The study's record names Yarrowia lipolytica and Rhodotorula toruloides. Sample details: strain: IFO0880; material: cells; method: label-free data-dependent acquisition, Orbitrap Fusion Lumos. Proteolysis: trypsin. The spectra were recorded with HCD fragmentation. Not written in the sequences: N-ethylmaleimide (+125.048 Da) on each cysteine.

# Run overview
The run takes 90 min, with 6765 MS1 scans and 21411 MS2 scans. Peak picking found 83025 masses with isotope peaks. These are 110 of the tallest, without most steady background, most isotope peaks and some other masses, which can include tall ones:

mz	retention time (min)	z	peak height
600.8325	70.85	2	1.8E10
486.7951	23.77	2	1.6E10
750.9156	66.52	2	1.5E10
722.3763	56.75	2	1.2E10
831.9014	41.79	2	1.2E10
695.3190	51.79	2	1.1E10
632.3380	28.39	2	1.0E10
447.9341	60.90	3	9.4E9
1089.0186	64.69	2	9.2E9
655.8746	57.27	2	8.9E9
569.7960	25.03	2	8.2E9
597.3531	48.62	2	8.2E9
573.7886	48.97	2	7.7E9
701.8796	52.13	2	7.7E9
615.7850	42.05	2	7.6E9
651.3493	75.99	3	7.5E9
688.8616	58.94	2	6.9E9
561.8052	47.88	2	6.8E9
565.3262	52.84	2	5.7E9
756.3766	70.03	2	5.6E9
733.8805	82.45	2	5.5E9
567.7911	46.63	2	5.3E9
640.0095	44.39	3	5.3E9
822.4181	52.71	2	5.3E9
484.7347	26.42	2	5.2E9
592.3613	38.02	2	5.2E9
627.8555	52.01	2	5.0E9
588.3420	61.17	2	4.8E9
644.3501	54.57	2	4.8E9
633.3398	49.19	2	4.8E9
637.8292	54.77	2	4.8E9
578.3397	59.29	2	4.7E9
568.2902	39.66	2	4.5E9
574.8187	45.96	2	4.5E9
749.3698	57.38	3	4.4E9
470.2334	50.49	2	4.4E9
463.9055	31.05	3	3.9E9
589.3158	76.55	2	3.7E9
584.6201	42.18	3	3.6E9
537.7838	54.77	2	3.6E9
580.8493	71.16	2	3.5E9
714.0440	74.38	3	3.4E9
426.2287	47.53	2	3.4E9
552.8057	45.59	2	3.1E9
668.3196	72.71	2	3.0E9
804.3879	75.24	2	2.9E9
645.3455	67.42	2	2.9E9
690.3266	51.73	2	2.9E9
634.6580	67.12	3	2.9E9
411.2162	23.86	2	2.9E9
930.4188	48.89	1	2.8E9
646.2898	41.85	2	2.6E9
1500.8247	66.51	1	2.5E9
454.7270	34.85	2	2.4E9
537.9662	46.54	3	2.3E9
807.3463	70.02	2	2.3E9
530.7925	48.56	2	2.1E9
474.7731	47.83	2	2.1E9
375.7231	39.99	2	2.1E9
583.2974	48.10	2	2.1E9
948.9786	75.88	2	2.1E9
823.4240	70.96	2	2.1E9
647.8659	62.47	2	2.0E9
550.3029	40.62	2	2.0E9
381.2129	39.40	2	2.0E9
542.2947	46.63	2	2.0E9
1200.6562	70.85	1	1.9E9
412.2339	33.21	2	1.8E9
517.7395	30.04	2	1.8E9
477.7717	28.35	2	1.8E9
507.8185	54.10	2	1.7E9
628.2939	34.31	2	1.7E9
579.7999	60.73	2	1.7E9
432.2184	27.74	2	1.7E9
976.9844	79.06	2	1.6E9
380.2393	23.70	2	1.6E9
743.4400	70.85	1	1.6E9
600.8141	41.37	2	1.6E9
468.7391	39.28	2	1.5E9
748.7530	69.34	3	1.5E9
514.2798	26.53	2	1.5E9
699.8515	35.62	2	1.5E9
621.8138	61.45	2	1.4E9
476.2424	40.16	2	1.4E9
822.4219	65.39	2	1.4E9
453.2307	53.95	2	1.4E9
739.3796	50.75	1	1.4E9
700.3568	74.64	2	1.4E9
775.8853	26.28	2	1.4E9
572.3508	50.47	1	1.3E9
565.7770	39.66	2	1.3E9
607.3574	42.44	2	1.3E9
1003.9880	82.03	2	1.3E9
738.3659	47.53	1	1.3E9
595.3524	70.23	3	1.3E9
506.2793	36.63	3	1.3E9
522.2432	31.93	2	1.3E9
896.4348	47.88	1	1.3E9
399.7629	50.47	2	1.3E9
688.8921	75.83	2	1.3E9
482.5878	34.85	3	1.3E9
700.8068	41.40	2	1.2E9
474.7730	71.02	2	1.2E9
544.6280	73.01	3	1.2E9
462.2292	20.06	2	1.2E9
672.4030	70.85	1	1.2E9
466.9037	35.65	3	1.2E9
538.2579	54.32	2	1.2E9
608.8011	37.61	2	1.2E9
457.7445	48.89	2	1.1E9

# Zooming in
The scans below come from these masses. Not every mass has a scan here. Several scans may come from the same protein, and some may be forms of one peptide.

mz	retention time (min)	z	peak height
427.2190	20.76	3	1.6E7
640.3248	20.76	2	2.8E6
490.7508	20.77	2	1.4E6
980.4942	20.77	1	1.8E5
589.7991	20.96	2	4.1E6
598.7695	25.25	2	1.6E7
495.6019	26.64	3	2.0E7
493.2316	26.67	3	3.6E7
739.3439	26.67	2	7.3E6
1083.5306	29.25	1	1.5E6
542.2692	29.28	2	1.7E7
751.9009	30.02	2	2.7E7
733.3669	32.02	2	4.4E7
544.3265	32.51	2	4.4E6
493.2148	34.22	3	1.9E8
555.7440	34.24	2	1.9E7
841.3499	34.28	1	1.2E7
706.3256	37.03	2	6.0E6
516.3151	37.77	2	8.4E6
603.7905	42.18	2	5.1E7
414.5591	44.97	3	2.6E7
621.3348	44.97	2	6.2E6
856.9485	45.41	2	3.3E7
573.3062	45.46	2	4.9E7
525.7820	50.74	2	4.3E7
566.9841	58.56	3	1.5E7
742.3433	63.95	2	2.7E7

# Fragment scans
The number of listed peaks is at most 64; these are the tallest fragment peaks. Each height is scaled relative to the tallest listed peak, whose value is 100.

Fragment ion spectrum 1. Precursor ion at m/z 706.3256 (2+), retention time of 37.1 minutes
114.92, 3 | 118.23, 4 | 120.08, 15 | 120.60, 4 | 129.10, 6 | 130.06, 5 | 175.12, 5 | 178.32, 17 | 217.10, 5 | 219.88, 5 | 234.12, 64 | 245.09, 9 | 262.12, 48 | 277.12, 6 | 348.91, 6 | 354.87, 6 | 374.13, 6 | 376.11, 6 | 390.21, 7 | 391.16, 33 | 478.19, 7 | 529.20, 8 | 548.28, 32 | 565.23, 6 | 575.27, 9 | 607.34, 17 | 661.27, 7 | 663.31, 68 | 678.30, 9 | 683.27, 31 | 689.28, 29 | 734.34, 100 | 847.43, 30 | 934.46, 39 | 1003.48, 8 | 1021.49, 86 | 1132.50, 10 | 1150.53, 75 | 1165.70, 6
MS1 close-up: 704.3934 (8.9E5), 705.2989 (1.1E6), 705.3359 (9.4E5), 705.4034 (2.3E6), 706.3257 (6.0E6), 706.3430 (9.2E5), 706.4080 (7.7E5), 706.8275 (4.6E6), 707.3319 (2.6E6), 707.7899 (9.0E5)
Fragment annotation:
y(8)	734.34
y(11)	1021.49
y(12)	1150.53
y(7)	663.31
a(2)	234.12
b(2)	262.12
y(10)	934.46
b(3)	391.16
y(6)	548.28
y(9)	847.43
imm(F)	120.08
b(2)-NH3	245.09
y(11)-H2O	1003.48
b(4)	478.19
b(6)-NH3	661.27
y(4)	390.21
int. FE	277.12
b(5)	565.23
b(3)-NH3	374.13
y(1)	175.12
Matches:
  NFESSLADGTSGAR 0.99
Source protein: 5-oxoprolinase (AAT19DRAFT_9537, A0A2T0A2F7)

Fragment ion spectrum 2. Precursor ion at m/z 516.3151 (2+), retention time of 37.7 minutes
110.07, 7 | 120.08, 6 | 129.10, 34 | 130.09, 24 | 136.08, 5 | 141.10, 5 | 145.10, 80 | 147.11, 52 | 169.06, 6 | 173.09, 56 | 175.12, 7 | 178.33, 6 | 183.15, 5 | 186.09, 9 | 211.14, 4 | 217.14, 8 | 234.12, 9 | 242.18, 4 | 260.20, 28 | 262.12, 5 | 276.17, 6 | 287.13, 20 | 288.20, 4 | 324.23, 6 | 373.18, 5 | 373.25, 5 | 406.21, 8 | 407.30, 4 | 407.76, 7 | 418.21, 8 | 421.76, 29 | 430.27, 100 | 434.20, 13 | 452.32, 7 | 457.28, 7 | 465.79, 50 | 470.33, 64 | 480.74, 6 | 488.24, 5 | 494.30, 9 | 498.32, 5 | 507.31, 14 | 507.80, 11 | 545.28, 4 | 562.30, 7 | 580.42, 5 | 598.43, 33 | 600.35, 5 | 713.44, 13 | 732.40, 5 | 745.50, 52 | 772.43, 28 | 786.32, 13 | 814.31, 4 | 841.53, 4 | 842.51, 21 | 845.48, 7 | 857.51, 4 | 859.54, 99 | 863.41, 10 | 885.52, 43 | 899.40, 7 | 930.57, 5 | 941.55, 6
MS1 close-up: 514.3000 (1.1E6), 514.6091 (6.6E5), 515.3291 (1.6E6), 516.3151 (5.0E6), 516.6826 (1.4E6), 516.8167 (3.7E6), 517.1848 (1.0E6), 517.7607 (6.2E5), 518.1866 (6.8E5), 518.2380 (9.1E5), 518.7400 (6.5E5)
Fragment annotation:
y(7)++	430.27
y(7)	859.54
a(2)	145.10
y(4)	470.33
b(2)	173.09
y(6)	745.50
y(1)	147.11
y(8)++	465.79
b(8)	885.52
y(1)-H2O	129.10
y(5)	598.43
y(7)-NH3++	421.76
b(7)	772.43
y(2)	260.20
y(1)-NH3	130.09
y(7)-NH3	842.51
b(3)	287.13
precursor-H2O++	507.31
b(4)	434.20
precursor-NH3++	507.80
int. AN	186.09
int. NF-CO	234.12
a(4)	406.21
b(5)	562.30
y(4)-H2O	452.32
y(8)-NH3++	457.28
imm(F)	120.08
int. FK	276.17
int. PIL	324.23
int. NF	262.12
y(8)	930.57
y(6)++	373.25
int. PI-CO	183.15
int. PI	211.14
y(2)-H2O	242.18
Matches:
  TANFKPILK 0.99
Source protein: Microtubule associated protein (AAT19DRAFT_15659, A0A2T0A7T6)

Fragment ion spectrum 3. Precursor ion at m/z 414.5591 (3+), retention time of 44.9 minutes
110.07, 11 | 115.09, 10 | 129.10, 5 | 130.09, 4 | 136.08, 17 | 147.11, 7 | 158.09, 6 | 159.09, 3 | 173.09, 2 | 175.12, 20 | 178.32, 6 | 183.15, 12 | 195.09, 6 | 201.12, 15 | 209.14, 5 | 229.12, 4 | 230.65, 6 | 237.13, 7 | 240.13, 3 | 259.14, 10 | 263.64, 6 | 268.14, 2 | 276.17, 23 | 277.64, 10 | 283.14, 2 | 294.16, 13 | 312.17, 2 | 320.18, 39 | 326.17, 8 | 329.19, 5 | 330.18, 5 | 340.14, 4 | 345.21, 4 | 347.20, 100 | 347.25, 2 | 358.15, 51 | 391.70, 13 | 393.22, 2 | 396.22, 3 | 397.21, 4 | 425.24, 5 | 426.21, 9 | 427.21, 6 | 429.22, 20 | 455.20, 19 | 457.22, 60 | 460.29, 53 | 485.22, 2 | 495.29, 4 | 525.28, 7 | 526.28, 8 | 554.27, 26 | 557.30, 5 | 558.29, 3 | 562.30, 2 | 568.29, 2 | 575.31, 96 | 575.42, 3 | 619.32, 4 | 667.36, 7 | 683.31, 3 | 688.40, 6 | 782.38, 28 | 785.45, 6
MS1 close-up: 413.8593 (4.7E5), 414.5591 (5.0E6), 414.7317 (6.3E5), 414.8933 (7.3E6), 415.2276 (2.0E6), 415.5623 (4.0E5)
Fragment annotation:
y(3)	347.20
y(5)	575.31
b(4)	457.22
y(4)	460.29
b(3)	358.15
b(7)	782.38
b(5)	554.27
y(2)	276.17
y(1)	175.12
a(4)	429.22
imm(Y)	136.08
int. ID-CO	201.12
b(7)++	391.70
int. GHV	294.16
imm(H)	110.07
b(5)++	277.64
y(2)-NH3	259.14
int. PID	326.17
a(5)	526.28
int. HV	237.13
b(6)	667.36
y(7)	785.45
int. GH	195.09
y(1)-NH3	158.09
y(4)++	230.65
y(6)	688.40
y(5)-H2O	557.30
int. HV-CO	209.14
y(3)-H2O	329.19
y(3)-NH3	330.18
int. VPID	425.24
int. ID	229.12
b(3)-H2O	340.14
y(5)-NH3	558.29
int. AT	173.09
Matches:
  YGHVPIDIATR 0.99
Source protein: BY PROTMAP: gi|472583521|gb|EMS21154.1| NUDIX hydrolase domain containing protein [Rhodosporidium toruloides NP11] gi|647396883|emb|CDR39541.1| RHTO0S04e06216g1_1 [Rhodosporidium toruloides] (FGENESH: predicted gene_1.259, A0A0K3C6C4)

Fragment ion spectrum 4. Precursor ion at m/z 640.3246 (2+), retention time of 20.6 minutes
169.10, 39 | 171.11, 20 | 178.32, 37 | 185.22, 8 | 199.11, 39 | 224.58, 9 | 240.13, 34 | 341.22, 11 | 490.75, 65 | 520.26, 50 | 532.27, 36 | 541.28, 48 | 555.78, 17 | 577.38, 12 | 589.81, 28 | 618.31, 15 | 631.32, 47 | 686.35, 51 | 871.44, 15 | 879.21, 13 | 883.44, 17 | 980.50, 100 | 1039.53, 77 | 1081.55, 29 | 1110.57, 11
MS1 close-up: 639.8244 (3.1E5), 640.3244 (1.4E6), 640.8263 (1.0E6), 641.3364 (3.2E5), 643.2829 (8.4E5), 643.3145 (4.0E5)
Fragment annotation:
y(9)	980.50
y(9)++	490.75
y(10)++	541.28
precursor-H2O++	631.32
b(2)	199.11
y(10)-H2O++	532.27
y(10)	1081.55
y(11)++	589.81
a(2)	171.11
y(8)	883.44
y(3)	341.22
Matches:
  TPTPGQYHGPPK 0.90
Source protein: BY PROTMAP: gi|472582411|gb|EMS20097.1| transformer-SR ribonucleoprotein [Rhodosporidium toruloides NP11] gi|647402461|emb|CDR48717.1| RHTO0S19e03136g1_1 [Rhodosporidium toruloides] (FGENESH: predicted gene_13.265, A0A0K3CLN8)

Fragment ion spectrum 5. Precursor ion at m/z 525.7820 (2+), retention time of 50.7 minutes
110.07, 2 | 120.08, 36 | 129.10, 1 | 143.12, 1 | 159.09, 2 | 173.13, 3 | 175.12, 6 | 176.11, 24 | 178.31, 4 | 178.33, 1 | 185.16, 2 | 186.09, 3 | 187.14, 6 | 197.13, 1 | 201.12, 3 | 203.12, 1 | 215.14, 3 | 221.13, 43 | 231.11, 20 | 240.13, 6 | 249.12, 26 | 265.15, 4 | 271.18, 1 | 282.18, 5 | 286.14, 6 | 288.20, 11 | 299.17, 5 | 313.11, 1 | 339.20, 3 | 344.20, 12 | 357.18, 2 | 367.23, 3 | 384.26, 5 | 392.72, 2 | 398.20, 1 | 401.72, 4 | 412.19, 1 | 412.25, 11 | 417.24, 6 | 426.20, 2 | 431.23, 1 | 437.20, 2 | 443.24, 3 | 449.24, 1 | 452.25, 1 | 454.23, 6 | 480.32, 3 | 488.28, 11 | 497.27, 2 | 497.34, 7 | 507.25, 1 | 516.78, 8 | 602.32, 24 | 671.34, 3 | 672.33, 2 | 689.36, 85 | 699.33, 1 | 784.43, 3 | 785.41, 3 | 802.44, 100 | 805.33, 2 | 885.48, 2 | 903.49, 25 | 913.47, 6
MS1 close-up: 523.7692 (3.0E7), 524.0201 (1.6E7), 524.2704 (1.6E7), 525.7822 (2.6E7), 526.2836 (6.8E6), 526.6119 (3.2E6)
Fragment annotation:
y(7)	802.44
y(6)	689.36
a(2)	221.13
imm(F)	120.08
b(2)	249.12
y(8)	903.49
y(5)	602.32
b(2)-H2O	231.11
b(3)-H2O	344.20
y(4)	488.28
y(2)	288.20
precursor-H2O++	516.78
y(3)	417.24
int. TL-CO	187.14
y(1)	175.12
y(7)++	401.72
int. LS	201.12
y(7)-H2O	784.43
int. TL	215.14
int. LS-CO	173.13
y(8)-H2O++	443.24
y(7)-NH3	785.41
y(6)-H2O	671.34
y(7)-H2O++	392.72
y(8)-H2O	885.48
y(6)-NH3	672.33
y(2)-NH3	271.18
b(4)-H2O	431.23
b(4)	449.24
y(8)++	452.25
int. TL-H2O	197.13
Matches:
  FTLSNAELR 0.99
Source protein: Conserved oligomeric Golgi complex subunit 6 (AAT19DRAFT_10846, A0A2S9ZY36)

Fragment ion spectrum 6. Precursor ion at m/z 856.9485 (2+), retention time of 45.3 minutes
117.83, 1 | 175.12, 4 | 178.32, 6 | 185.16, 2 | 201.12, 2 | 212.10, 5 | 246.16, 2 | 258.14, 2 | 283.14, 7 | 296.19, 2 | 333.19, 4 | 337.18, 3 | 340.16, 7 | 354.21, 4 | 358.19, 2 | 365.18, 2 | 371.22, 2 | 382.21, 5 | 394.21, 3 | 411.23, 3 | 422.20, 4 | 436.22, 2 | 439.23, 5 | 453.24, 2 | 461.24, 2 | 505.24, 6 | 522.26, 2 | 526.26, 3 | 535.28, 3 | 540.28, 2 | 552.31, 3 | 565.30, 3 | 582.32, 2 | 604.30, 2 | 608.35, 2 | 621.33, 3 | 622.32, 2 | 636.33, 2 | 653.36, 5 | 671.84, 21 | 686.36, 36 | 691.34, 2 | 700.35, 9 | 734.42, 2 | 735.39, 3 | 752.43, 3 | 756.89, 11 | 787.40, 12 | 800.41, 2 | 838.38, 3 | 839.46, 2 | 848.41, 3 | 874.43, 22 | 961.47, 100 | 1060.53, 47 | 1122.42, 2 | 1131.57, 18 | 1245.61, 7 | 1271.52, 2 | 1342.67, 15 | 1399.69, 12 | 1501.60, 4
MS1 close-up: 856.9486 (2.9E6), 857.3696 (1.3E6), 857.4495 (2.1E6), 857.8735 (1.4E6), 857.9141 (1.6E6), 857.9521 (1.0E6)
Fragment annotation:
y(9)	961.47
y(10)	1060.53
y(6)	686.36
y(8)	874.43
y(13)++	671.84
y(11)	1131.57
y(13)	1342.67
y(14)	1399.69
y(7)	787.40
y(15)++	756.89
y(14)++	700.35
int. GPNA	340.16
y(12)	1245.61
int. PNA	283.14
int. PN	212.10
int. LGPN	382.21
b(7)	653.36
y(3)	333.19
y(1)	175.12
b(6)-NH3	565.30
b(8)	752.43
b(8)-NH3	735.39
b(9)	839.46
b(8)-H2O	734.42
b(2)	201.12
y(16)++	800.41
y(4)	461.24
y(14)-H2O++	691.34
y(10)-NH3++	522.26
int. SLG	258.14
b(3)-H2O	296.19
b(7)-NH3	636.33
b(6)	582.32
y(2)	246.16
b(4)	371.22
Matches:
  LSLGPNAVSSTPQQSAR 0.99
Source protein: Microtubule associated protein (AAT19DRAFT_15659, A0A2T0A7T6)

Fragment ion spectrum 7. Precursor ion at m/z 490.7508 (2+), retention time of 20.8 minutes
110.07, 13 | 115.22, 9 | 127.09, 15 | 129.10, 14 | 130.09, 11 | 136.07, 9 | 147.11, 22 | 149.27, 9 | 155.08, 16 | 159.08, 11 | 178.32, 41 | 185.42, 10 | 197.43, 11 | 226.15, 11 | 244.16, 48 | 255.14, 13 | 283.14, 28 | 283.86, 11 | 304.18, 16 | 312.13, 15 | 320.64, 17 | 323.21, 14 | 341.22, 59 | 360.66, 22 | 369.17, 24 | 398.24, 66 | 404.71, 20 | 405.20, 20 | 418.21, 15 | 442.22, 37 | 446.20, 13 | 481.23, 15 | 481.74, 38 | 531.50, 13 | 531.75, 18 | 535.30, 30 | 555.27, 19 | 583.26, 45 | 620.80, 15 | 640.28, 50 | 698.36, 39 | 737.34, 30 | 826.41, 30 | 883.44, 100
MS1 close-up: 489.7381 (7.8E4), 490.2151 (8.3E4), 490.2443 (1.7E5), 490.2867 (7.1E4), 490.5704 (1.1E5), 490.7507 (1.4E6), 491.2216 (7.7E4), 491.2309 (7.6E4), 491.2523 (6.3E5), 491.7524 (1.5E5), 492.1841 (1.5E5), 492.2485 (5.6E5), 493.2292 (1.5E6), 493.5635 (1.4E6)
Fragment annotation:
y(8)	883.44
y(4)	398.24
y(3)	341.22
b(6)	640.28
y(2)	244.16
b(5)	583.26
y(6)	698.36
precursor-H2O++	481.74
y(8)++	442.22
b(7)	737.34
y(7)	826.41
y(5)	535.30
b(3)	283.14
b(7)++	369.17
y(1)	147.11
b(7)-NH3++	360.66
y(7)-NH3++	405.20
a(5)	555.27
b(6)++	320.64
b(2)	155.08
b(6)-NH3++	312.13
a(4)	418.21
a(2)	127.09
y(3)-H2O	323.21
y(1)-H2O	129.10
b(4)	446.20
a(3)	255.14
imm(H)	110.07
y(2)-H2O	226.15
y(1)-NH3	130.09
imm(Y)	136.07
Matches:
  PGQYHGPPK 0.99
Source protein: BY PROTMAP: gi|472582411|gb|EMS20097.1| transformer-SR ribonucleoprotein [Rhodosporidium toruloides NP11] gi|647402461|emb|CDR48717.1| RHTO0S19e03136g1_1 [Rhodosporidium toruloides] (FGENESH: predicted gene_13.265, A0A0K3CLN8)

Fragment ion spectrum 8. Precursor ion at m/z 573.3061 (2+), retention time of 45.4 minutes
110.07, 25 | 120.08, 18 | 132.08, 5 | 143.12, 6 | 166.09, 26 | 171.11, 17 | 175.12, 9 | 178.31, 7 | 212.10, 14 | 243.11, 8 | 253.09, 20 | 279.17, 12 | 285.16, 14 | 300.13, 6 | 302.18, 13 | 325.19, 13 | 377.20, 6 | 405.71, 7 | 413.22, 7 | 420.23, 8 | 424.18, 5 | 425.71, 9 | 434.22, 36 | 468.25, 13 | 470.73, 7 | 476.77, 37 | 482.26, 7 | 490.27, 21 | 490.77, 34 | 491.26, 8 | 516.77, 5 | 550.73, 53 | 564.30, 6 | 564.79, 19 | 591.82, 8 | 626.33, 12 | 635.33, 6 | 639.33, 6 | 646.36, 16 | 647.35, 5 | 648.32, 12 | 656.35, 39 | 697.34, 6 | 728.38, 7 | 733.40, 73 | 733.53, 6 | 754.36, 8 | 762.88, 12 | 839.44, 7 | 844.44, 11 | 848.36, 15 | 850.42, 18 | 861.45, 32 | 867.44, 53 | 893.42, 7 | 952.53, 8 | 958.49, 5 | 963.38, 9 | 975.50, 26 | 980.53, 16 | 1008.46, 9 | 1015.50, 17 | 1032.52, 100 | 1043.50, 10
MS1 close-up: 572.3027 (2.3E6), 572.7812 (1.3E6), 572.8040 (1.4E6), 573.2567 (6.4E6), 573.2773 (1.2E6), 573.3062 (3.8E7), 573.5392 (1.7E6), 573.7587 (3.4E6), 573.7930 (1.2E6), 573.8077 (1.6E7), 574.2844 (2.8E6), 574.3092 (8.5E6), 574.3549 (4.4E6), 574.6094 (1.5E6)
Fragment annotation:
y(9)	1032.52
y(6)	733.40
b(8)	867.44
b(6)	656.35
b(8)++	434.22
b(9)++	490.77
y(7)	861.45
y(8)	975.50
y(1)	166.09
y(4)	490.27
precursor-NH3++	564.79
b(8)-NH3	850.42
imm(F)	120.08
b(2)	171.11
y(9)-NH3	1015.50
b(9)	980.53
y(5)	646.36
b(3)	285.16
int. PN	212.10
int. PNI	325.19
y(2)	279.17
y(7)-NH3	844.44
b(8)-NH3++	425.71
int. NQ	243.11
a(9)	952.53
b(4)	413.22
a(8)	839.44
b(9)-NH3++	482.26
precursor-H2O++	564.30
b(6)-NH3	639.33
b(7)++	377.20
a(2)	143.12
int. GNQ	300.13
y(9)++	516.77
Matches:
  IGNQSRPNIF 0.99
Source protein: 5-oxoprolinase (AAT19DRAFT_9537, A0A2T0A2F7)

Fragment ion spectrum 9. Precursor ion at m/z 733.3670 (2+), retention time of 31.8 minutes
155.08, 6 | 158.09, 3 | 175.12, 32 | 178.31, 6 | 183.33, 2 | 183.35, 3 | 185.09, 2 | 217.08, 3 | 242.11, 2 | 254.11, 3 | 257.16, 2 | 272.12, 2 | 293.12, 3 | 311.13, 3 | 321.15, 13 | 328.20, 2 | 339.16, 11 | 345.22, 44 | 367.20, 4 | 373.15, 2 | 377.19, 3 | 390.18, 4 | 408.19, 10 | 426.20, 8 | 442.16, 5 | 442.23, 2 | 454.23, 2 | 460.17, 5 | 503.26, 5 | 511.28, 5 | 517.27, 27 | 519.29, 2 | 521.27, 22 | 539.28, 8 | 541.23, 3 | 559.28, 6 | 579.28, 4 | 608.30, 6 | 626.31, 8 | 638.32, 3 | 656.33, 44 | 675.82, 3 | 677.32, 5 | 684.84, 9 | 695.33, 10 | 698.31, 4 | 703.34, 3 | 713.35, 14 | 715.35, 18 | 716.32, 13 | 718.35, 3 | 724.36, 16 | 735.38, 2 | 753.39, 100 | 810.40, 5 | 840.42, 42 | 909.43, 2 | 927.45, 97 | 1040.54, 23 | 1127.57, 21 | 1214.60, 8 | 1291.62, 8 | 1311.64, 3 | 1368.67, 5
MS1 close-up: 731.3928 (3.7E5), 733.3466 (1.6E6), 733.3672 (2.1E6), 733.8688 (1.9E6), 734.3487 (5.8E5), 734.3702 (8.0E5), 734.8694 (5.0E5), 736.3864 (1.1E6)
Fragment annotation:
y(7)	753.39
y(9)	927.45
y(6)	656.33
y(8)	840.42
y(1)	175.12
y(10)	1040.54
b(6)-H2O	521.27
y(11)	1127.57
precursor-H2O++	724.36
b(8)	713.35
b(4)-H2O	321.15
b(4)	339.16
b(8)-H2O	695.33
b(5)-H2O	408.19
y(14)++	684.84
b(7)	626.31
y(12)	1214.60
b(6)	539.28
b(5)	426.20
b(14)	1291.62
y(5)	559.28
b(2)	155.08
b(7)-H2O	608.30
a(6)	511.28
y(14)	1368.67
b(9)	810.40
int. PPTA	367.20
y(6)-H2O	638.32
y(13)	1311.64
int. PSS-H2O	254.11
y(7)++	377.19
y(1)-NH3	158.09
y(14)-H2O++	675.82
y(9)-H2O	909.43
y(7)-H2O	735.38
int. PSS	272.12
int. GPS	242.11
int. PS	185.09
Matches:
  PGPSSISSPPPTADR 0.99
Source protein: Cell polarity protein (FGENESH: predicted gene_9.219, A0A0K3CK10)

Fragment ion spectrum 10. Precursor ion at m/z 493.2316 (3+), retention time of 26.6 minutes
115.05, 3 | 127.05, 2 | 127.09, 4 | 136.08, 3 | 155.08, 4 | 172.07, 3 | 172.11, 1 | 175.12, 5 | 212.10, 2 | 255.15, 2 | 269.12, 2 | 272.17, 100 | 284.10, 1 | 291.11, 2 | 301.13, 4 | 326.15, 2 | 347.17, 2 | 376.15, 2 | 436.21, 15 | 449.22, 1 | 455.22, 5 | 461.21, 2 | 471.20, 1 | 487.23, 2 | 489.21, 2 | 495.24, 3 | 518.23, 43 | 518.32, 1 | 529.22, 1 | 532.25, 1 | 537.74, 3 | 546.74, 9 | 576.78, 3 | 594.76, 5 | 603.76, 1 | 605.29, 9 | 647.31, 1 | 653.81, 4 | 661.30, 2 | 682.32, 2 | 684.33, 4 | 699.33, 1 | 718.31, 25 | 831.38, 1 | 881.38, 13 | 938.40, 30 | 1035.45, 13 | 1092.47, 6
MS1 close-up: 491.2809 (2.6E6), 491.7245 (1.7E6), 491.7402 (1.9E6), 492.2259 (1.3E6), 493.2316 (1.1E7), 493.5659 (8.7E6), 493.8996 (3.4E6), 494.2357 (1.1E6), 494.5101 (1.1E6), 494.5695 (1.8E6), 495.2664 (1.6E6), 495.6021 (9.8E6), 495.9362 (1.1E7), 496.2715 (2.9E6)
Fragment annotation:
y(2)	272.17
y(11)+++	436.21
y(10)++	605.29
y(1)	175.12
b(12)-H2O++	594.76
y(12)+++	455.22
int. GP-CO	127.09
int. GP	155.08
y(11)++	653.81
y(8)++	495.24
imm(Y)	136.08
b(2)	115.05
b(11)-NH3++	537.74
y(9)++	576.78
b(3)	172.07
b(5)	326.15
int. GGP	212.10
a(6)	461.21
int. PYD	376.15
y(12)++	682.32
y(2)-NH3	255.15
b(4)	269.12
b(6)	489.21
precursor-H2O+++	487.23
y(5)	647.31
y(4)-H2O	532.25
b(12)++	603.76
b(6)-H2O	471.20
b(9)	831.38
Matches:
  GGGPGYGERPYDPR 0.99
Source protein: BY PROTMAP: gi|472582411|gb|EMS20097.1| transformer-SR ribonucleoprotein [Rhodosporidium toruloides NP11] gi|647402461|emb|CDR48717.1| RHTO0S19e03136g1_1 [Rhodosporidium toruloides] (FGENESH: predicted gene_13.265, A0A0K3CLN8)

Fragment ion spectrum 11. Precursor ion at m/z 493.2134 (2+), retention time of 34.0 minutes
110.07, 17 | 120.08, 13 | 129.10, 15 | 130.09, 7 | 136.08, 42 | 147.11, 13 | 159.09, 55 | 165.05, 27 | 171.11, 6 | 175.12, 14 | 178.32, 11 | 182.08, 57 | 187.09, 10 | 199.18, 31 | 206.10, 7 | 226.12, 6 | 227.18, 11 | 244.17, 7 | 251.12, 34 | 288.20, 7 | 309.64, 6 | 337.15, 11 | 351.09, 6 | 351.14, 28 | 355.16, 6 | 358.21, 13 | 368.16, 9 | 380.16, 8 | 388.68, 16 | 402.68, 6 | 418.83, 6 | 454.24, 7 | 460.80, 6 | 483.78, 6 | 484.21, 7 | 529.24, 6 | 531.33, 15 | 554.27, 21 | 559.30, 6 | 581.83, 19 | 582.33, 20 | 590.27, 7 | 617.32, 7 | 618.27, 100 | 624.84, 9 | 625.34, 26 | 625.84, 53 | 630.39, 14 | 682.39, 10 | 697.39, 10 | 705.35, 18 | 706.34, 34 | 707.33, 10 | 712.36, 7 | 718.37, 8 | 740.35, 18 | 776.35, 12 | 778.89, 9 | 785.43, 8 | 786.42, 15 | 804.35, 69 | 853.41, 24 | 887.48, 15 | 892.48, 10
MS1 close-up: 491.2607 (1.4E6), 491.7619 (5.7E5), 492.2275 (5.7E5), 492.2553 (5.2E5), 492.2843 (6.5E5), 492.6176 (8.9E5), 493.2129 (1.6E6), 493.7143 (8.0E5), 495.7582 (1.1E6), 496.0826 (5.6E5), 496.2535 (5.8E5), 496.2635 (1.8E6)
Fragment annotation: none made
Matches: no peptide assigned

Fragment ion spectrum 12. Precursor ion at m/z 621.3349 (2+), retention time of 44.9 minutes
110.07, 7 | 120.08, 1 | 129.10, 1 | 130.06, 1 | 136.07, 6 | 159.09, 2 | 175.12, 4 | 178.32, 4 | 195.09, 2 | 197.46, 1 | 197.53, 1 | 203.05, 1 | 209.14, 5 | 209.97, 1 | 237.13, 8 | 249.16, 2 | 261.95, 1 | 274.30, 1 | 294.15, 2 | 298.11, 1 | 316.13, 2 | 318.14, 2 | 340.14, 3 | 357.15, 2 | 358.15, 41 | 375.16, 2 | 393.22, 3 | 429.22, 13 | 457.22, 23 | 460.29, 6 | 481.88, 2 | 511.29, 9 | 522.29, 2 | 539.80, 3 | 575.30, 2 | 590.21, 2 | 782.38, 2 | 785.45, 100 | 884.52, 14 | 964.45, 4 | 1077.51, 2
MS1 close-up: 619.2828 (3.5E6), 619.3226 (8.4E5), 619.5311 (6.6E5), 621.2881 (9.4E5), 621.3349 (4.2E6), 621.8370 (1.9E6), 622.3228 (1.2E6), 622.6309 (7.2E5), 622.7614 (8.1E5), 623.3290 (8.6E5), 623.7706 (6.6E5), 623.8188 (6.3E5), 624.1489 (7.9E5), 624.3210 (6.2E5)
Same neutral mass as scan 3, at another charge and at about the same time. Shared peaks include that scan's b(3), b(4), b(7), y(1), y(4) and y(7).
Fragment annotation:
y(7)	785.45
b(3)	358.15
b(4)	457.22
y(8)	884.52
a(4)	429.22
y(9)++	511.29
int. HV	237.13
imm(H)	110.07
imm(Y)	136.07
y(4)	460.29
int. HV-CO	209.14
y(1)	175.12
y(10)++	539.80
b(3)-H2O	340.14
y(7)++	393.22
int. GHV	294.15
int. GH	195.09
b(7)	782.38
Matches:
  YGHVPIDIATR 0.99
Source protein: BY PROTMAP: gi|472583521|gb|EMS21154.1| NUDIX hydrolase domain containing protein [Rhodosporidium toruloides NP11] gi|647396883|emb|CDR39541.1| RHTO0S04e06216g1_1 [Rhodosporidium toruloides] (FGENESH: predicted gene_1.259, A0A0K3C6C4)

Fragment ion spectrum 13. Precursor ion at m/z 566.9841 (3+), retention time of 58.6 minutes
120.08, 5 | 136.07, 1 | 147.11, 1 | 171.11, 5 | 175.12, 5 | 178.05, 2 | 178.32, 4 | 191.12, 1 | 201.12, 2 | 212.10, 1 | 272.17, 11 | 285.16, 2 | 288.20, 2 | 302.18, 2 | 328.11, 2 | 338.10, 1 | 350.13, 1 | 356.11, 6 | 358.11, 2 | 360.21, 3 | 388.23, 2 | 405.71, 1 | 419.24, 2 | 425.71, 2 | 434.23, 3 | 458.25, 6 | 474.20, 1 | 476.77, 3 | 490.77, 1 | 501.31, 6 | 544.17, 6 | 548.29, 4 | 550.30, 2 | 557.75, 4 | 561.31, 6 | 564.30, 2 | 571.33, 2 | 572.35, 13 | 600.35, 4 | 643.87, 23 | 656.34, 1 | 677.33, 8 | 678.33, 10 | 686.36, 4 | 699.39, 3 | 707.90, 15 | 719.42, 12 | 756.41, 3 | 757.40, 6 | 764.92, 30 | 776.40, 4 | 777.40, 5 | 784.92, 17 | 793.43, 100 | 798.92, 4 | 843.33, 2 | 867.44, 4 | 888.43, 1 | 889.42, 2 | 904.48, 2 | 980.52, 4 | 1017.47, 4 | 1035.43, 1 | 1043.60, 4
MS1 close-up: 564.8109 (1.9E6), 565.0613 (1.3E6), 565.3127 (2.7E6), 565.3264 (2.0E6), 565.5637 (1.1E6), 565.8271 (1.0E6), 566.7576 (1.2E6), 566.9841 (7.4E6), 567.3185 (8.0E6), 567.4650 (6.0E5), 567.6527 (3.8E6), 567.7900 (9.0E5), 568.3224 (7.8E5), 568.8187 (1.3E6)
Compared with scan 8, the neutral mass is about 553.33 Da heavier. Shared peaks include scan 8's b(2), b(3), b(6), b(8), b(8)++, b(9) and b(9)++. Shifted by that mass, divided by the ion's charge: scan 8's y(1) to 719.42 (y(6) here), y(4) to 1043.60 (y(9) here), y(9)++ to 793.43 (y(14)++ here).
Fragment annotation:
y(14)++	793.43
y(13)++	764.92
y(11)++	643.87
y(14)-NH3++	784.92
y(12)++	707.90
y(5)	572.35
y(6)	719.42
precursor-NH3+++	561.31
y(4)	501.31
b(2)	171.11
imm(F)	120.08
y(1)	175.12
b(8)	867.44
b(9)	980.52
y(10)++	600.35
y(9)	1043.60
b(8)++	434.23
y(12)-NH3++	699.39
y(13)-NH3++	756.41
y(6)++	360.21
b(3)	285.16
y(3)	388.23
b(10)++	564.30
b(8)-NH3++	425.71
b(9)++	490.77
b(6)	656.34
int. PN	212.10
Matches:
  IGNQSRPNIFALNVR 0.99
Source protein: 5-oxoprolinase (AAT19DRAFT_9537, A0A2T0A2F7)

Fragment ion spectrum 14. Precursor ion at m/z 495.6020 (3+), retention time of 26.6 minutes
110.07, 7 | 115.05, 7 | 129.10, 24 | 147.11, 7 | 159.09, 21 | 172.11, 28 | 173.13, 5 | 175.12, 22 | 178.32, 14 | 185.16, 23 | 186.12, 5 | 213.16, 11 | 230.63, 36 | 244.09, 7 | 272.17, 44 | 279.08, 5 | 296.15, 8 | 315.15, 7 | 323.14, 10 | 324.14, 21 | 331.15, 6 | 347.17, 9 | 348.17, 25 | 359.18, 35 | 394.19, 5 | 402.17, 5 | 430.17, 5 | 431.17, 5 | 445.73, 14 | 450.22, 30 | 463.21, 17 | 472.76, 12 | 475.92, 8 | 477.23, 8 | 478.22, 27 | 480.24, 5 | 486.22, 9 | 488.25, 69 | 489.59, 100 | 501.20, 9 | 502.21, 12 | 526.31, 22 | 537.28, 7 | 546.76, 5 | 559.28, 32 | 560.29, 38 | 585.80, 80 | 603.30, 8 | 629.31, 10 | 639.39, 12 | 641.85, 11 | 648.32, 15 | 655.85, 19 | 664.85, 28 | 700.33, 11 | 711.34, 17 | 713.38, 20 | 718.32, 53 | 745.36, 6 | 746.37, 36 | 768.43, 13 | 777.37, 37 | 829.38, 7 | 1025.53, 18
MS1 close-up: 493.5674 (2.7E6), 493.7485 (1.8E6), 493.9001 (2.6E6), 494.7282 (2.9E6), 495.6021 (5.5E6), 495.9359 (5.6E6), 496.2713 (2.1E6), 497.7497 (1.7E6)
Fragment annotation:
y(3)++	230.63
y(6)++	359.18
y(12)++	664.85
y(1)	175.12
b(5)	526.31
b(12)++	655.85
b(10)	1025.53
b(7)	768.43
b(6)	639.39
y(6)-NH3	700.33
y(7)-NH3	829.38
y(5)-NH3++	315.15
y(8)++	480.24
Matches:
  RALANLEAADRER 0.99
Source protein: Microtubule associated protein (AAT19DRAFT_15659, A0A2T0A7T6)

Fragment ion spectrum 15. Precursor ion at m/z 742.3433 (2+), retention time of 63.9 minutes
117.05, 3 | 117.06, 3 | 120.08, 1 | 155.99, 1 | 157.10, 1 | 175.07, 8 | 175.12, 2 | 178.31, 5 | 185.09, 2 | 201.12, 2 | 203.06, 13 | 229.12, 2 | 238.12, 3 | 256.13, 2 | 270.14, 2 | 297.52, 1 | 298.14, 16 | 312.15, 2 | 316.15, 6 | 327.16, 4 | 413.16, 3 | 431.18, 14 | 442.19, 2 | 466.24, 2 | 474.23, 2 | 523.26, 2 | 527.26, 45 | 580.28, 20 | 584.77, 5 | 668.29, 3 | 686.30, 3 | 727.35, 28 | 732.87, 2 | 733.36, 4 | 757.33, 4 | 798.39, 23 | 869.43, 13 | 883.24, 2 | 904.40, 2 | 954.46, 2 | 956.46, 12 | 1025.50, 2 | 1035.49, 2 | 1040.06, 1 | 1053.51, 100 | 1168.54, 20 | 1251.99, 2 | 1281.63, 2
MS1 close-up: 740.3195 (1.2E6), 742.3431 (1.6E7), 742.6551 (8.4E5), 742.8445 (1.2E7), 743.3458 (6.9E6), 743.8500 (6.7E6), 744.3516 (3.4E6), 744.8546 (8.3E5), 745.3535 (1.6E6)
Fragment annotation:
y(11)	1053.51
y(11)++	527.26
y(7)	727.35
y(8)	798.39
y(6)	580.28
y(12)	1168.54
b(3)-H2O	298.14
b(4)	431.18
b(2)	203.06
y(9)	869.43
y(10)	956.46
a(2)	175.07
b(3)	316.15
y(12)++	584.77
int. PSAA	327.16
b(8)	757.33
b(7)	686.30
b(4)-H2O	413.16
b(7)-H2O	668.29
int. PSA-H2O	238.12
int. PS	185.09
int. PSA	256.13
y(11)-H2O	1035.49
int. LD	229.12
y(1)	175.12
b(9)	904.40
y(5)	523.26
y(4)	466.24
int. SL	201.12
imm(F)	120.08
int. PS-CO	157.10
Matches:
  DSLDPSAAFGGGSFR 0.99
Source protein: Cell polarity protein (FGENESH: predicted gene_9.219, A0A0K3CK10)

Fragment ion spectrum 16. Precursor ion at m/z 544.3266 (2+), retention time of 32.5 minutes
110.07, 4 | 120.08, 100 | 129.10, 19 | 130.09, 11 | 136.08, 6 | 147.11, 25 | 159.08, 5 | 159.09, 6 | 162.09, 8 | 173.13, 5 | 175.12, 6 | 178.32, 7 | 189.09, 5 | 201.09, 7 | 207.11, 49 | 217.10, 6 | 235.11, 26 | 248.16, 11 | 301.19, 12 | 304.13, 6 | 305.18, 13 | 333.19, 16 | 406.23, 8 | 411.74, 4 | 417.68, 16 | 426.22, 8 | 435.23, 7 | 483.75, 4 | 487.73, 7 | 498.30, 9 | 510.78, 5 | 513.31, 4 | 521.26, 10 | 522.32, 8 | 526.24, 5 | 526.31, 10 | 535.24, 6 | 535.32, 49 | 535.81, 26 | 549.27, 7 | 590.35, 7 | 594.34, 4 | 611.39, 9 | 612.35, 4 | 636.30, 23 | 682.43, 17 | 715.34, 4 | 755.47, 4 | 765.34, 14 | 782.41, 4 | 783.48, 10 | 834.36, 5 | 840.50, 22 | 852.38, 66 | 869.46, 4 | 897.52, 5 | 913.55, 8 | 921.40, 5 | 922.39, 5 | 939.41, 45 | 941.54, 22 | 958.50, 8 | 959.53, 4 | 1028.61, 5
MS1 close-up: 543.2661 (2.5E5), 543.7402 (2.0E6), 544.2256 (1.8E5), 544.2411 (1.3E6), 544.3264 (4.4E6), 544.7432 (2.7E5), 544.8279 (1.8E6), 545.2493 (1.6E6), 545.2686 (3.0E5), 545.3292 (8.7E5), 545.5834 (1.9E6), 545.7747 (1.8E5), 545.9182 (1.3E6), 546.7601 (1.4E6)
Fragment annotation:
precursor-H2O++	535.32
precursor-NH3++	535.81
y(1)	147.11
b(9)	941.54
b(8)	840.50
y(1)-H2O	129.10
b(6)	682.43
y(3)	305.18
y(1)-NH3	130.09
y(2)	248.16
b(7)	783.48
b(5)	611.39
b(4)	498.30
y(4)	406.23
a(9)	913.55
y(6)	590.35
b(8)-H2O++	411.74
Matches:
  RVLELATGTK 0.99
Source protein: 5-oxoprolinase (AAT19DRAFT_9537, A0A2T0A2F7)
Likely interfering peptide: FSSESSEWK, charge 2, m/z 543.74; its peaks: b(2) 235.11, y(2) 333.19, y(4) 549.27, y(5) 636.30, y(6) 765.34, y(7) 852.38, y(8) 939.41

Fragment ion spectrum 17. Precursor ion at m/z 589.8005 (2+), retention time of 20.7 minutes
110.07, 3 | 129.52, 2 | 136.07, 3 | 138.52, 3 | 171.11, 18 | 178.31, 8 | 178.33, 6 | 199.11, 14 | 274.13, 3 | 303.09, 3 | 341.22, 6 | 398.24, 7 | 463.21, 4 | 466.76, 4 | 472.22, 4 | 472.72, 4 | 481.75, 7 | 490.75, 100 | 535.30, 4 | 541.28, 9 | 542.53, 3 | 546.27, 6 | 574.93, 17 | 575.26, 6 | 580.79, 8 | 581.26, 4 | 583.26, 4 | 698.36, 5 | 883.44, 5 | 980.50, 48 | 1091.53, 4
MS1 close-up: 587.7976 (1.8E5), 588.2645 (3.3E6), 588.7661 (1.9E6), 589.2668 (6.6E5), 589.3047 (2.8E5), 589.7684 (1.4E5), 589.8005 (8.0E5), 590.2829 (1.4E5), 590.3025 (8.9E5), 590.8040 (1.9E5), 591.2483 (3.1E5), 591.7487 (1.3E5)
Against scan 4, this peptide measures about 101.05 Da lighter. Recurring here: scan 4's y(3), y(8), y(9), y(9)++ and y(10)++.
Fragment annotation:
y(9)++	490.75
y(9)	980.50
a(2)	171.11
b(2)	199.11
y(10)++	541.28
precursor-H2O++	580.79
y(4)	398.24
y(3)	341.22
y(6)	698.36
y(8)	883.44
int. PGQYH	583.26
y(5)	535.30
imm(H)	110.07
imm(Y)	136.07
Matches:
  PTPGQYHGPPK 0.99
Source protein: BY PROTMAP: gi|472582411|gb|EMS20097.1| transformer-SR ribonucleoprotein [Rhodosporidium toruloides NP11] gi|647402461|emb|CDR48717.1| RHTO0S19e03136g1_1 [Rhodosporidium toruloides] (FGENESH: predicted gene_13.265, A0A0K3CLN8)

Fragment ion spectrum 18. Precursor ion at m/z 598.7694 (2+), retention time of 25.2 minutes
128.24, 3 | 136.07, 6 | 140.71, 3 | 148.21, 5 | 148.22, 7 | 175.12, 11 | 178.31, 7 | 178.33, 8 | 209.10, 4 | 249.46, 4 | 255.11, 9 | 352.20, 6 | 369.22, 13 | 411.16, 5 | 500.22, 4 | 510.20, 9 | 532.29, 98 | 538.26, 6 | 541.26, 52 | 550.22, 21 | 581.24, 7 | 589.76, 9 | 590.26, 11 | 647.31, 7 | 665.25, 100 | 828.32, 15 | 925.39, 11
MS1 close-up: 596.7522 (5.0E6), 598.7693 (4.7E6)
Fragment annotation:
b(5)	665.25
y(4)	532.29
y(8)++	541.26
b(4)	550.22
b(6)	828.32
y(3)	369.22
y(1)	175.12
precursor-NH3++	590.26
b(2)-NH3	255.11
y(5)	647.31
imm(Y)	136.07
y(3)-NH3	352.20
Matches:
  DRYDDYPPR 0.99
Source protein: BY PROTMAP: gi|472582411|gb|EMS20097.1| transformer-SR ribonucleoprotein [Rhodosporidium toruloides NP11] gi|647402461|emb|CDR48717.1| RHTO0S19e03136g1_1 [Rhodosporidium toruloides] (FGENESH: predicted gene_13.265, A0A0K3CLN8)

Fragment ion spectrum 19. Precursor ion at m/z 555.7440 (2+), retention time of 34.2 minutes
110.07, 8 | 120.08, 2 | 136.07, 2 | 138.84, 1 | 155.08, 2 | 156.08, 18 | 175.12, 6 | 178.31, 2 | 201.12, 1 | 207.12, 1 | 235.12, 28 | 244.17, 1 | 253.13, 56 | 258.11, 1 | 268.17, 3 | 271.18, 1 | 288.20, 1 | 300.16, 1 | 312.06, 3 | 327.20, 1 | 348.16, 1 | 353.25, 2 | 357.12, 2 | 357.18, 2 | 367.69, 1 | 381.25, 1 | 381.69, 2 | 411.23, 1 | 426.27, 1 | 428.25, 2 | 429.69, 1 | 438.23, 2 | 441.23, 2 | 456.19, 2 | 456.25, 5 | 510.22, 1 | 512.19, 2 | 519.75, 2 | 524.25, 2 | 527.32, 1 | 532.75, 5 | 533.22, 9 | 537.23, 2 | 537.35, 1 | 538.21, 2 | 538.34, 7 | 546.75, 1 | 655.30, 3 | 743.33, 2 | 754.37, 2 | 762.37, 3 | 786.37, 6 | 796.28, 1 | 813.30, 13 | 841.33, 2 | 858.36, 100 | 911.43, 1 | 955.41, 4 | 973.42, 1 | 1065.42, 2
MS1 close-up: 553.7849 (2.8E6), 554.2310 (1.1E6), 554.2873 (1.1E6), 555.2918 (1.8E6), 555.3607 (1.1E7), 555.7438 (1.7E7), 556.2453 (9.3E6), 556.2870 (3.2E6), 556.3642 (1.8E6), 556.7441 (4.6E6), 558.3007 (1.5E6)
Fragment annotation:
b(6)	858.36
y(2)	253.13
y(2)-H2O	235.12
y(1)	156.08
imm(H)	110.07
b(7)	955.41
y(5)	655.30
y(4)	524.25
b(5)	743.33
b(3)	456.19
y(6)	754.37
b(2)	357.12
b(6)-NH3	841.33
b(6)++	429.69
precursor-H2O++	546.75
Matches:
  CQVMRDPH 0.99
Source protein: BY PROTMAP: gi|472582411|gb|EMS20097.1| transformer-SR ribonucleoprotein [Rhodosporidium toruloides NP11] gi|647402461|emb|CDR48717.1| RHTO0S19e03136g1_1 [Rhodosporidium toruloides] (FGENESH: predicted gene_13.265, A0A0K3CLN8)

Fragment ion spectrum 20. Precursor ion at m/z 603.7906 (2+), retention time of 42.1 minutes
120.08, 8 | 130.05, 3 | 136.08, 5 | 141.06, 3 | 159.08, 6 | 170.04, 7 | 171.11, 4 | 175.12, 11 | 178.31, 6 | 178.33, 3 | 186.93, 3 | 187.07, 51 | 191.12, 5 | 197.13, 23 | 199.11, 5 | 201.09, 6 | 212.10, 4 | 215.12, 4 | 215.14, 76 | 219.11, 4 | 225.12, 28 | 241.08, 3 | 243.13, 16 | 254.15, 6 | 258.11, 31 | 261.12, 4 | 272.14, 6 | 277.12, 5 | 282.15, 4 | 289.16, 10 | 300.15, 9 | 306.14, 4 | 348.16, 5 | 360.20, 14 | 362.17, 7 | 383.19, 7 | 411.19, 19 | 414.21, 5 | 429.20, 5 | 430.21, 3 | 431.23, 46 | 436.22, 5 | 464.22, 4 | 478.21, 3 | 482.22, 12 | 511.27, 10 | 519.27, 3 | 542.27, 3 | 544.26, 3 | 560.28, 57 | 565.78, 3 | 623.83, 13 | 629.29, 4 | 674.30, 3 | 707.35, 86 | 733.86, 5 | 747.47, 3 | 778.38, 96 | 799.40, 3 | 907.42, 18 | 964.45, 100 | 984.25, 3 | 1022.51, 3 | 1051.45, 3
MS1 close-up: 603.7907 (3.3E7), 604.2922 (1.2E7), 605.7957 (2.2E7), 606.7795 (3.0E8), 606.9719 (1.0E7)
Fragment annotation:
y(9)	964.45
y(7)	778.38
y(6)	707.35
a(2)	215.14
y(5)	560.28
int. GE	187.07
y(4)	431.23
int. GEA	258.11
b(2)-H2O	225.12
b(4)-H2O	411.19
y(8)	907.42
b(2)	243.13
y(3)	360.20
b(5)-H2O	482.22
y(1)	175.12
y(2)	289.16
b(3)	300.15
imm(F)	120.08
int. GE-CO	159.08
int. EA	201.09
y(2)-NH3	272.14
int. AF-CO	191.12
int. EAF	348.16
y(4)-NH3	414.21
int. FE	277.12
b(4)	429.20
b(3)-H2O	282.15
b(6)-H2O	629.29
int. LG	171.11
int. AF	219.11
y(5)-H2O	542.27
Matches:
  ELGEAFEAANR 0.99
Source protein: Microtubule associated protein (AAT19DRAFT_15659, A0A2T0A7T6)

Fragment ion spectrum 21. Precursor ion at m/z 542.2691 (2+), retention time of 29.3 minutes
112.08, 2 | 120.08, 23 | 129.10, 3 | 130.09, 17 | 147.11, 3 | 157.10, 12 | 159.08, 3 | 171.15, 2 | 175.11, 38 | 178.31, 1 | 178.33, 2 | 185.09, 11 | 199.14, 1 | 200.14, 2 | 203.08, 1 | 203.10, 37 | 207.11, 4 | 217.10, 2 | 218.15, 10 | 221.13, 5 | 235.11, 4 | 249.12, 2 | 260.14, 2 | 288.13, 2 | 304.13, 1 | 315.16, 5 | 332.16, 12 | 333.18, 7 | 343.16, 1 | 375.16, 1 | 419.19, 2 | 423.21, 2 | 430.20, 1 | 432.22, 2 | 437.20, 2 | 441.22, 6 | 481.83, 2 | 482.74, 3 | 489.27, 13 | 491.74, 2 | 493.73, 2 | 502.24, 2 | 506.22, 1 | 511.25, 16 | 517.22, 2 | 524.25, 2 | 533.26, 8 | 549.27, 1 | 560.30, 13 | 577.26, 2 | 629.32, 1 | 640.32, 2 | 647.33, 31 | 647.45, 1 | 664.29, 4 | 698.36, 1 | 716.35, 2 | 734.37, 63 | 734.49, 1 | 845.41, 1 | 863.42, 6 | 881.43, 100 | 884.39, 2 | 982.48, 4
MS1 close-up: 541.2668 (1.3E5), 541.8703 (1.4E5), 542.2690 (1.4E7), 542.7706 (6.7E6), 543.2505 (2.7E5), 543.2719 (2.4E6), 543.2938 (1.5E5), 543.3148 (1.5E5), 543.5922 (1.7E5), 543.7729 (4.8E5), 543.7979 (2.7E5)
Fragment annotation:
y(9)	881.43
y(8)	734.37
a(2)	175.11
b(2)	203.10
y(7)	647.33
imm(F)	120.08
y(1)-NH3	130.09
y(6)	560.30
y(5)	489.27
b(3)-H2O	332.16
int. GV	157.10
b(2)-H2O	185.09
y(2)	218.15
precursor-H2O++	533.26
y(3)	333.18
y(9)++	441.22
y(9)-H2O	863.42
int. TF-CO	221.13
y(3)-H2O	315.16
y(10)	982.48
int. FS	235.11
int. FS-CO	207.11
y(1)-H2O	129.10
int. SA	159.08
y(10)-H2O++	482.74
y(1)	147.11
y(8)-H2O	716.35
int. TF	249.12
b(4)	437.20
y(2)-H2O	200.14
b(6)-H2O	577.26
y(10)++	491.74
b(4)-H2O	419.19
int. FS-H2O	217.10
b(5)-H2O	506.22
int. AGVD	343.16
y(7)-H2O	629.32
Matches:
  TTFSSAGVDAK 0.99
Source protein: 5-oxoprolinase (AAT19DRAFT_9537, A0A2T0A2F7)

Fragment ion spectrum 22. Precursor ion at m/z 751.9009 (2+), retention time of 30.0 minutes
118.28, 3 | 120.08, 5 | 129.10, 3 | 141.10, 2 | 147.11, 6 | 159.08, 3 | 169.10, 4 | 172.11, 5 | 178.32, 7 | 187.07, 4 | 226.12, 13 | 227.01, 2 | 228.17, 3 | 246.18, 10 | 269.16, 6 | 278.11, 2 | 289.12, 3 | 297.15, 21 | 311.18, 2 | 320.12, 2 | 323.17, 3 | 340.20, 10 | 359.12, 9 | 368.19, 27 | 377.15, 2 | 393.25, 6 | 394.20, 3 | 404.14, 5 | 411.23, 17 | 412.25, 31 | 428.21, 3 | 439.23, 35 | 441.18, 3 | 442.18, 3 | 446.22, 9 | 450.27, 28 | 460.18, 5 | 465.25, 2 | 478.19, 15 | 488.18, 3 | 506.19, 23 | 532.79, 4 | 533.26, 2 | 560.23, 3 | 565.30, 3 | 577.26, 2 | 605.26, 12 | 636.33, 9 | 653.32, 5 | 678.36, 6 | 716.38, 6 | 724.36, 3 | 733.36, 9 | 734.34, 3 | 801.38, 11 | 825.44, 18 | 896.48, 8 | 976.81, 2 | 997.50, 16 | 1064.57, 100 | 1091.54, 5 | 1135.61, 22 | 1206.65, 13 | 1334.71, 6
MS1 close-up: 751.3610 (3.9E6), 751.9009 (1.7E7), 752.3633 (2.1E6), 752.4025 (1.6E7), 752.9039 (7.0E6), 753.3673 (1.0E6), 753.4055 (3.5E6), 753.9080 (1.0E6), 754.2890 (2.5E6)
Fragment annotation:
y(12)	1064.57
b(6)	439.23
y(4)	412.25
b(5)	368.19
y(13)	1135.61
b(4)	297.15
y(9)	825.44
a(6)	411.23
y(14)	1206.65
b(3)	226.12
a(5)	340.20
y(10)	896.48
y(16)	1334.71
y(1)	147.11
y(17)++	716.38
a(4)	269.16
b(9)	678.36
b(14)	1091.54
b(2)	169.10
y(12)++	532.79
y(1)-H2O	129.10
int. SA	159.08
a(2)	141.10
int. PGAAAP	465.25
Matches:
  APGAAAPAAPSASAPPAK 0.99
Source protein: Microtubule associated protein (AAT19DRAFT_15659, A0A2T0A7T6)

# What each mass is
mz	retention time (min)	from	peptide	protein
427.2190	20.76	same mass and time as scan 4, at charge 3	TPTPGQYHGPPK	BY PROTMAP: gi|472582411|gb|EMS20097.1| transformer-SR ribonucleoprotein [Rhodosporidium toruloides NP11] gi|647402461|emb|CDR48717.1| RHTO0S19e03136g1_1 [Rhodosporidium toruloides] (A0A0K3CLN8)
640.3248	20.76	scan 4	TPTPGQYHGPPK	BY PROTMAP: gi|472582411|gb|EMS20097.1| transformer-SR ribonucleoprotein [Rhodosporidium toruloides NP11] gi|647402461|emb|CDR48717.1| RHTO0S19e03136g1_1 [Rhodosporidium toruloides] (A0A0K3CLN8)
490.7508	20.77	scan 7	PGQYHGPPK	BY PROTMAP: gi|472582411|gb|EMS20097.1| transformer-SR ribonucleoprotein [Rhodosporidium toruloides NP11] gi|647402461|emb|CDR48717.1| RHTO0S19e03136g1_1 [Rhodosporidium toruloides] (A0A0K3CLN8)
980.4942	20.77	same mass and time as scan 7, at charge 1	PGQYHGPPK	BY PROTMAP: gi|472582411|gb|EMS20097.1| transformer-SR ribonucleoprotein [Rhodosporidium toruloides NP11] gi|647402461|emb|CDR48717.1| RHTO0S19e03136g1_1 [Rhodosporidium toruloides] (A0A0K3CLN8)
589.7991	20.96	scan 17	PTPGQYHGPPK	BY PROTMAP: gi|472582411|gb|EMS20097.1| transformer-SR ribonucleoprotein [Rhodosporidium toruloides NP11] gi|647402461|emb|CDR48717.1| RHTO0S19e03136g1_1 [Rhodosporidium toruloides] (A0A0K3CLN8)
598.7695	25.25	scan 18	DRYDDYPPR	BY PROTMAP: gi|472582411|gb|EMS20097.1| transformer-SR ribonucleoprotein [Rhodosporidium toruloides NP11] gi|647402461|emb|CDR48717.1| RHTO0S19e03136g1_1 [Rhodosporidium toruloides] (A0A0K3CLN8)
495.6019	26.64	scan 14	RALANLEAADRER	Microtubule associated protein (A0A2T0A7T6)
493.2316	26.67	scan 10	GGGPGYGERPYDPR	BY PROTMAP: gi|472582411|gb|EMS20097.1| transformer-SR ribonucleoprotein [Rhodosporidium toruloides NP11] gi|647402461|emb|CDR48717.1| RHTO0S19e03136g1_1 [Rhodosporidium toruloides] (A0A0K3CLN8)
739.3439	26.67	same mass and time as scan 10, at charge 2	GGGPGYGERPYDPR	BY PROTMAP: gi|472582411|gb|EMS20097.1| transformer-SR ribonucleoprotein [Rhodosporidium toruloides NP11] gi|647402461|emb|CDR48717.1| RHTO0S19e03136g1_1 [Rhodosporidium toruloides] (A0A0K3CLN8)
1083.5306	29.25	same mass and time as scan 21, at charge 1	TTFSSAGVDAK	5-oxoprolinase (A0A2T0A2F7)
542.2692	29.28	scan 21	TTFSSAGVDAK	5-oxoprolinase (A0A2T0A2F7)
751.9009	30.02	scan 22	APGAAAPAAPSASAPPAK	Microtubule associated protein (A0A2T0A7T6)
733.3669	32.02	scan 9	PGPSSISSPPPTADR	Cell polarity protein (A0A0K3CK10)
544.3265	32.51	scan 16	RVLELATGTK	5-oxoprolinase (A0A2T0A2F7)
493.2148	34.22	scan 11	no label	-
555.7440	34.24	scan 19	CQVMRDPH	BY PROTMAP: gi|472582411|gb|EMS20097.1| transformer-SR ribonucleoprotein [Rhodosporidium toruloides NP11] gi|647402461|emb|CDR48717.1| RHTO0S19e03136g1_1 [Rhodosporidium toruloides] (A0A0K3CLN8)
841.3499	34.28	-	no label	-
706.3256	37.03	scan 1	NFESSLADGTSGAR	5-oxoprolinase (A0A2T0A2F7)
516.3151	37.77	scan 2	TANFKPILK	Microtubule associated protein (A0A2T0A7T6)
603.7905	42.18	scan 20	ELGEAFEAANR	Microtubule associated protein (A0A2T0A7T6)
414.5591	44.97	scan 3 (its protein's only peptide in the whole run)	YGHVPIDIATR	BY PROTMAP: gi|472583521|gb|EMS21154.1| NUDIX hydrolase domain containing protein [Rhodosporidium toruloides NP11] gi|647396883|emb|CDR39541.1| RHTO0S04e06216g1_1 [Rhodosporidium toruloides] (A0A0K3C6C4) (rests on one peptide)
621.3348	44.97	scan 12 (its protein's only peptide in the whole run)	YGHVPIDIATR	BY PROTMAP: gi|472583521|gb|EMS21154.1| NUDIX hydrolase domain containing protein [Rhodosporidium toruloides NP11] gi|647396883|emb|CDR39541.1| RHTO0S04e06216g1_1 [Rhodosporidium toruloides] (A0A0K3C6C4) (rests on one peptide)
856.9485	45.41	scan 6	LSLGPNAVSSTPQQSAR	Microtubule associated protein (A0A2T0A7T6)
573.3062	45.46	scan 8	IGNQSRPNIF	5-oxoprolinase (A0A2T0A2F7)
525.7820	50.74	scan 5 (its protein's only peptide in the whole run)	FTLSNAELR	Conserved oligomeric Golgi complex subunit 6 (A0A2S9ZY36) (rests on one peptide)
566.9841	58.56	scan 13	IGNQSRPNIFALNVR	5-oxoprolinase (A0A2T0A2F7)
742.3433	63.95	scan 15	DSLDPSAAFGGGSFR	Cell polarity protein (A0A0K3CK10)

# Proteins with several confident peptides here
- Scans 1, 8, 13, 16 and 21: 5 peptides of 5-oxoprolinase (AAT19DRAFT_9537, A0A2T0A2F7). These scans cover residues 64-73, 121-135, 286-299 and 686-696 of its 761 residues.
- Scans 2, 6, 14, 20 and 22: 5 peptides of Microtubule associated protein (AAT19DRAFT_15659, A0A2T0A7T6). These scans cover residues 551-559, 605-615, 988-1005, 2445-2457 and 2497-2513 of its 2527 residues.
- Scans 4, 7, 10, 17, 18 and 19: 6 peptides of BY PROTMAP: gi|472582411|gb|EMS20097.1| transformer-SR ribonucleoprotein [Rhodosporidium toruloides NP11] gi|647402461|emb|CDR48717.1| RHTO0S19e03136g1_1 [Rhodosporidium toruloides] (FGENESH: predicted gene_13.265, A0A0K3CLN8). These scans cover residues 90-97, 144-155, 161-174 and 208-216 of its 265 residues.
- Scans 9 and 15: 2 peptides of Cell polarity protein (FGENESH: predicted gene_9.219, A0A0K3CK10). These scans cover residues 226-240 and 716-730 of its 1111 residues.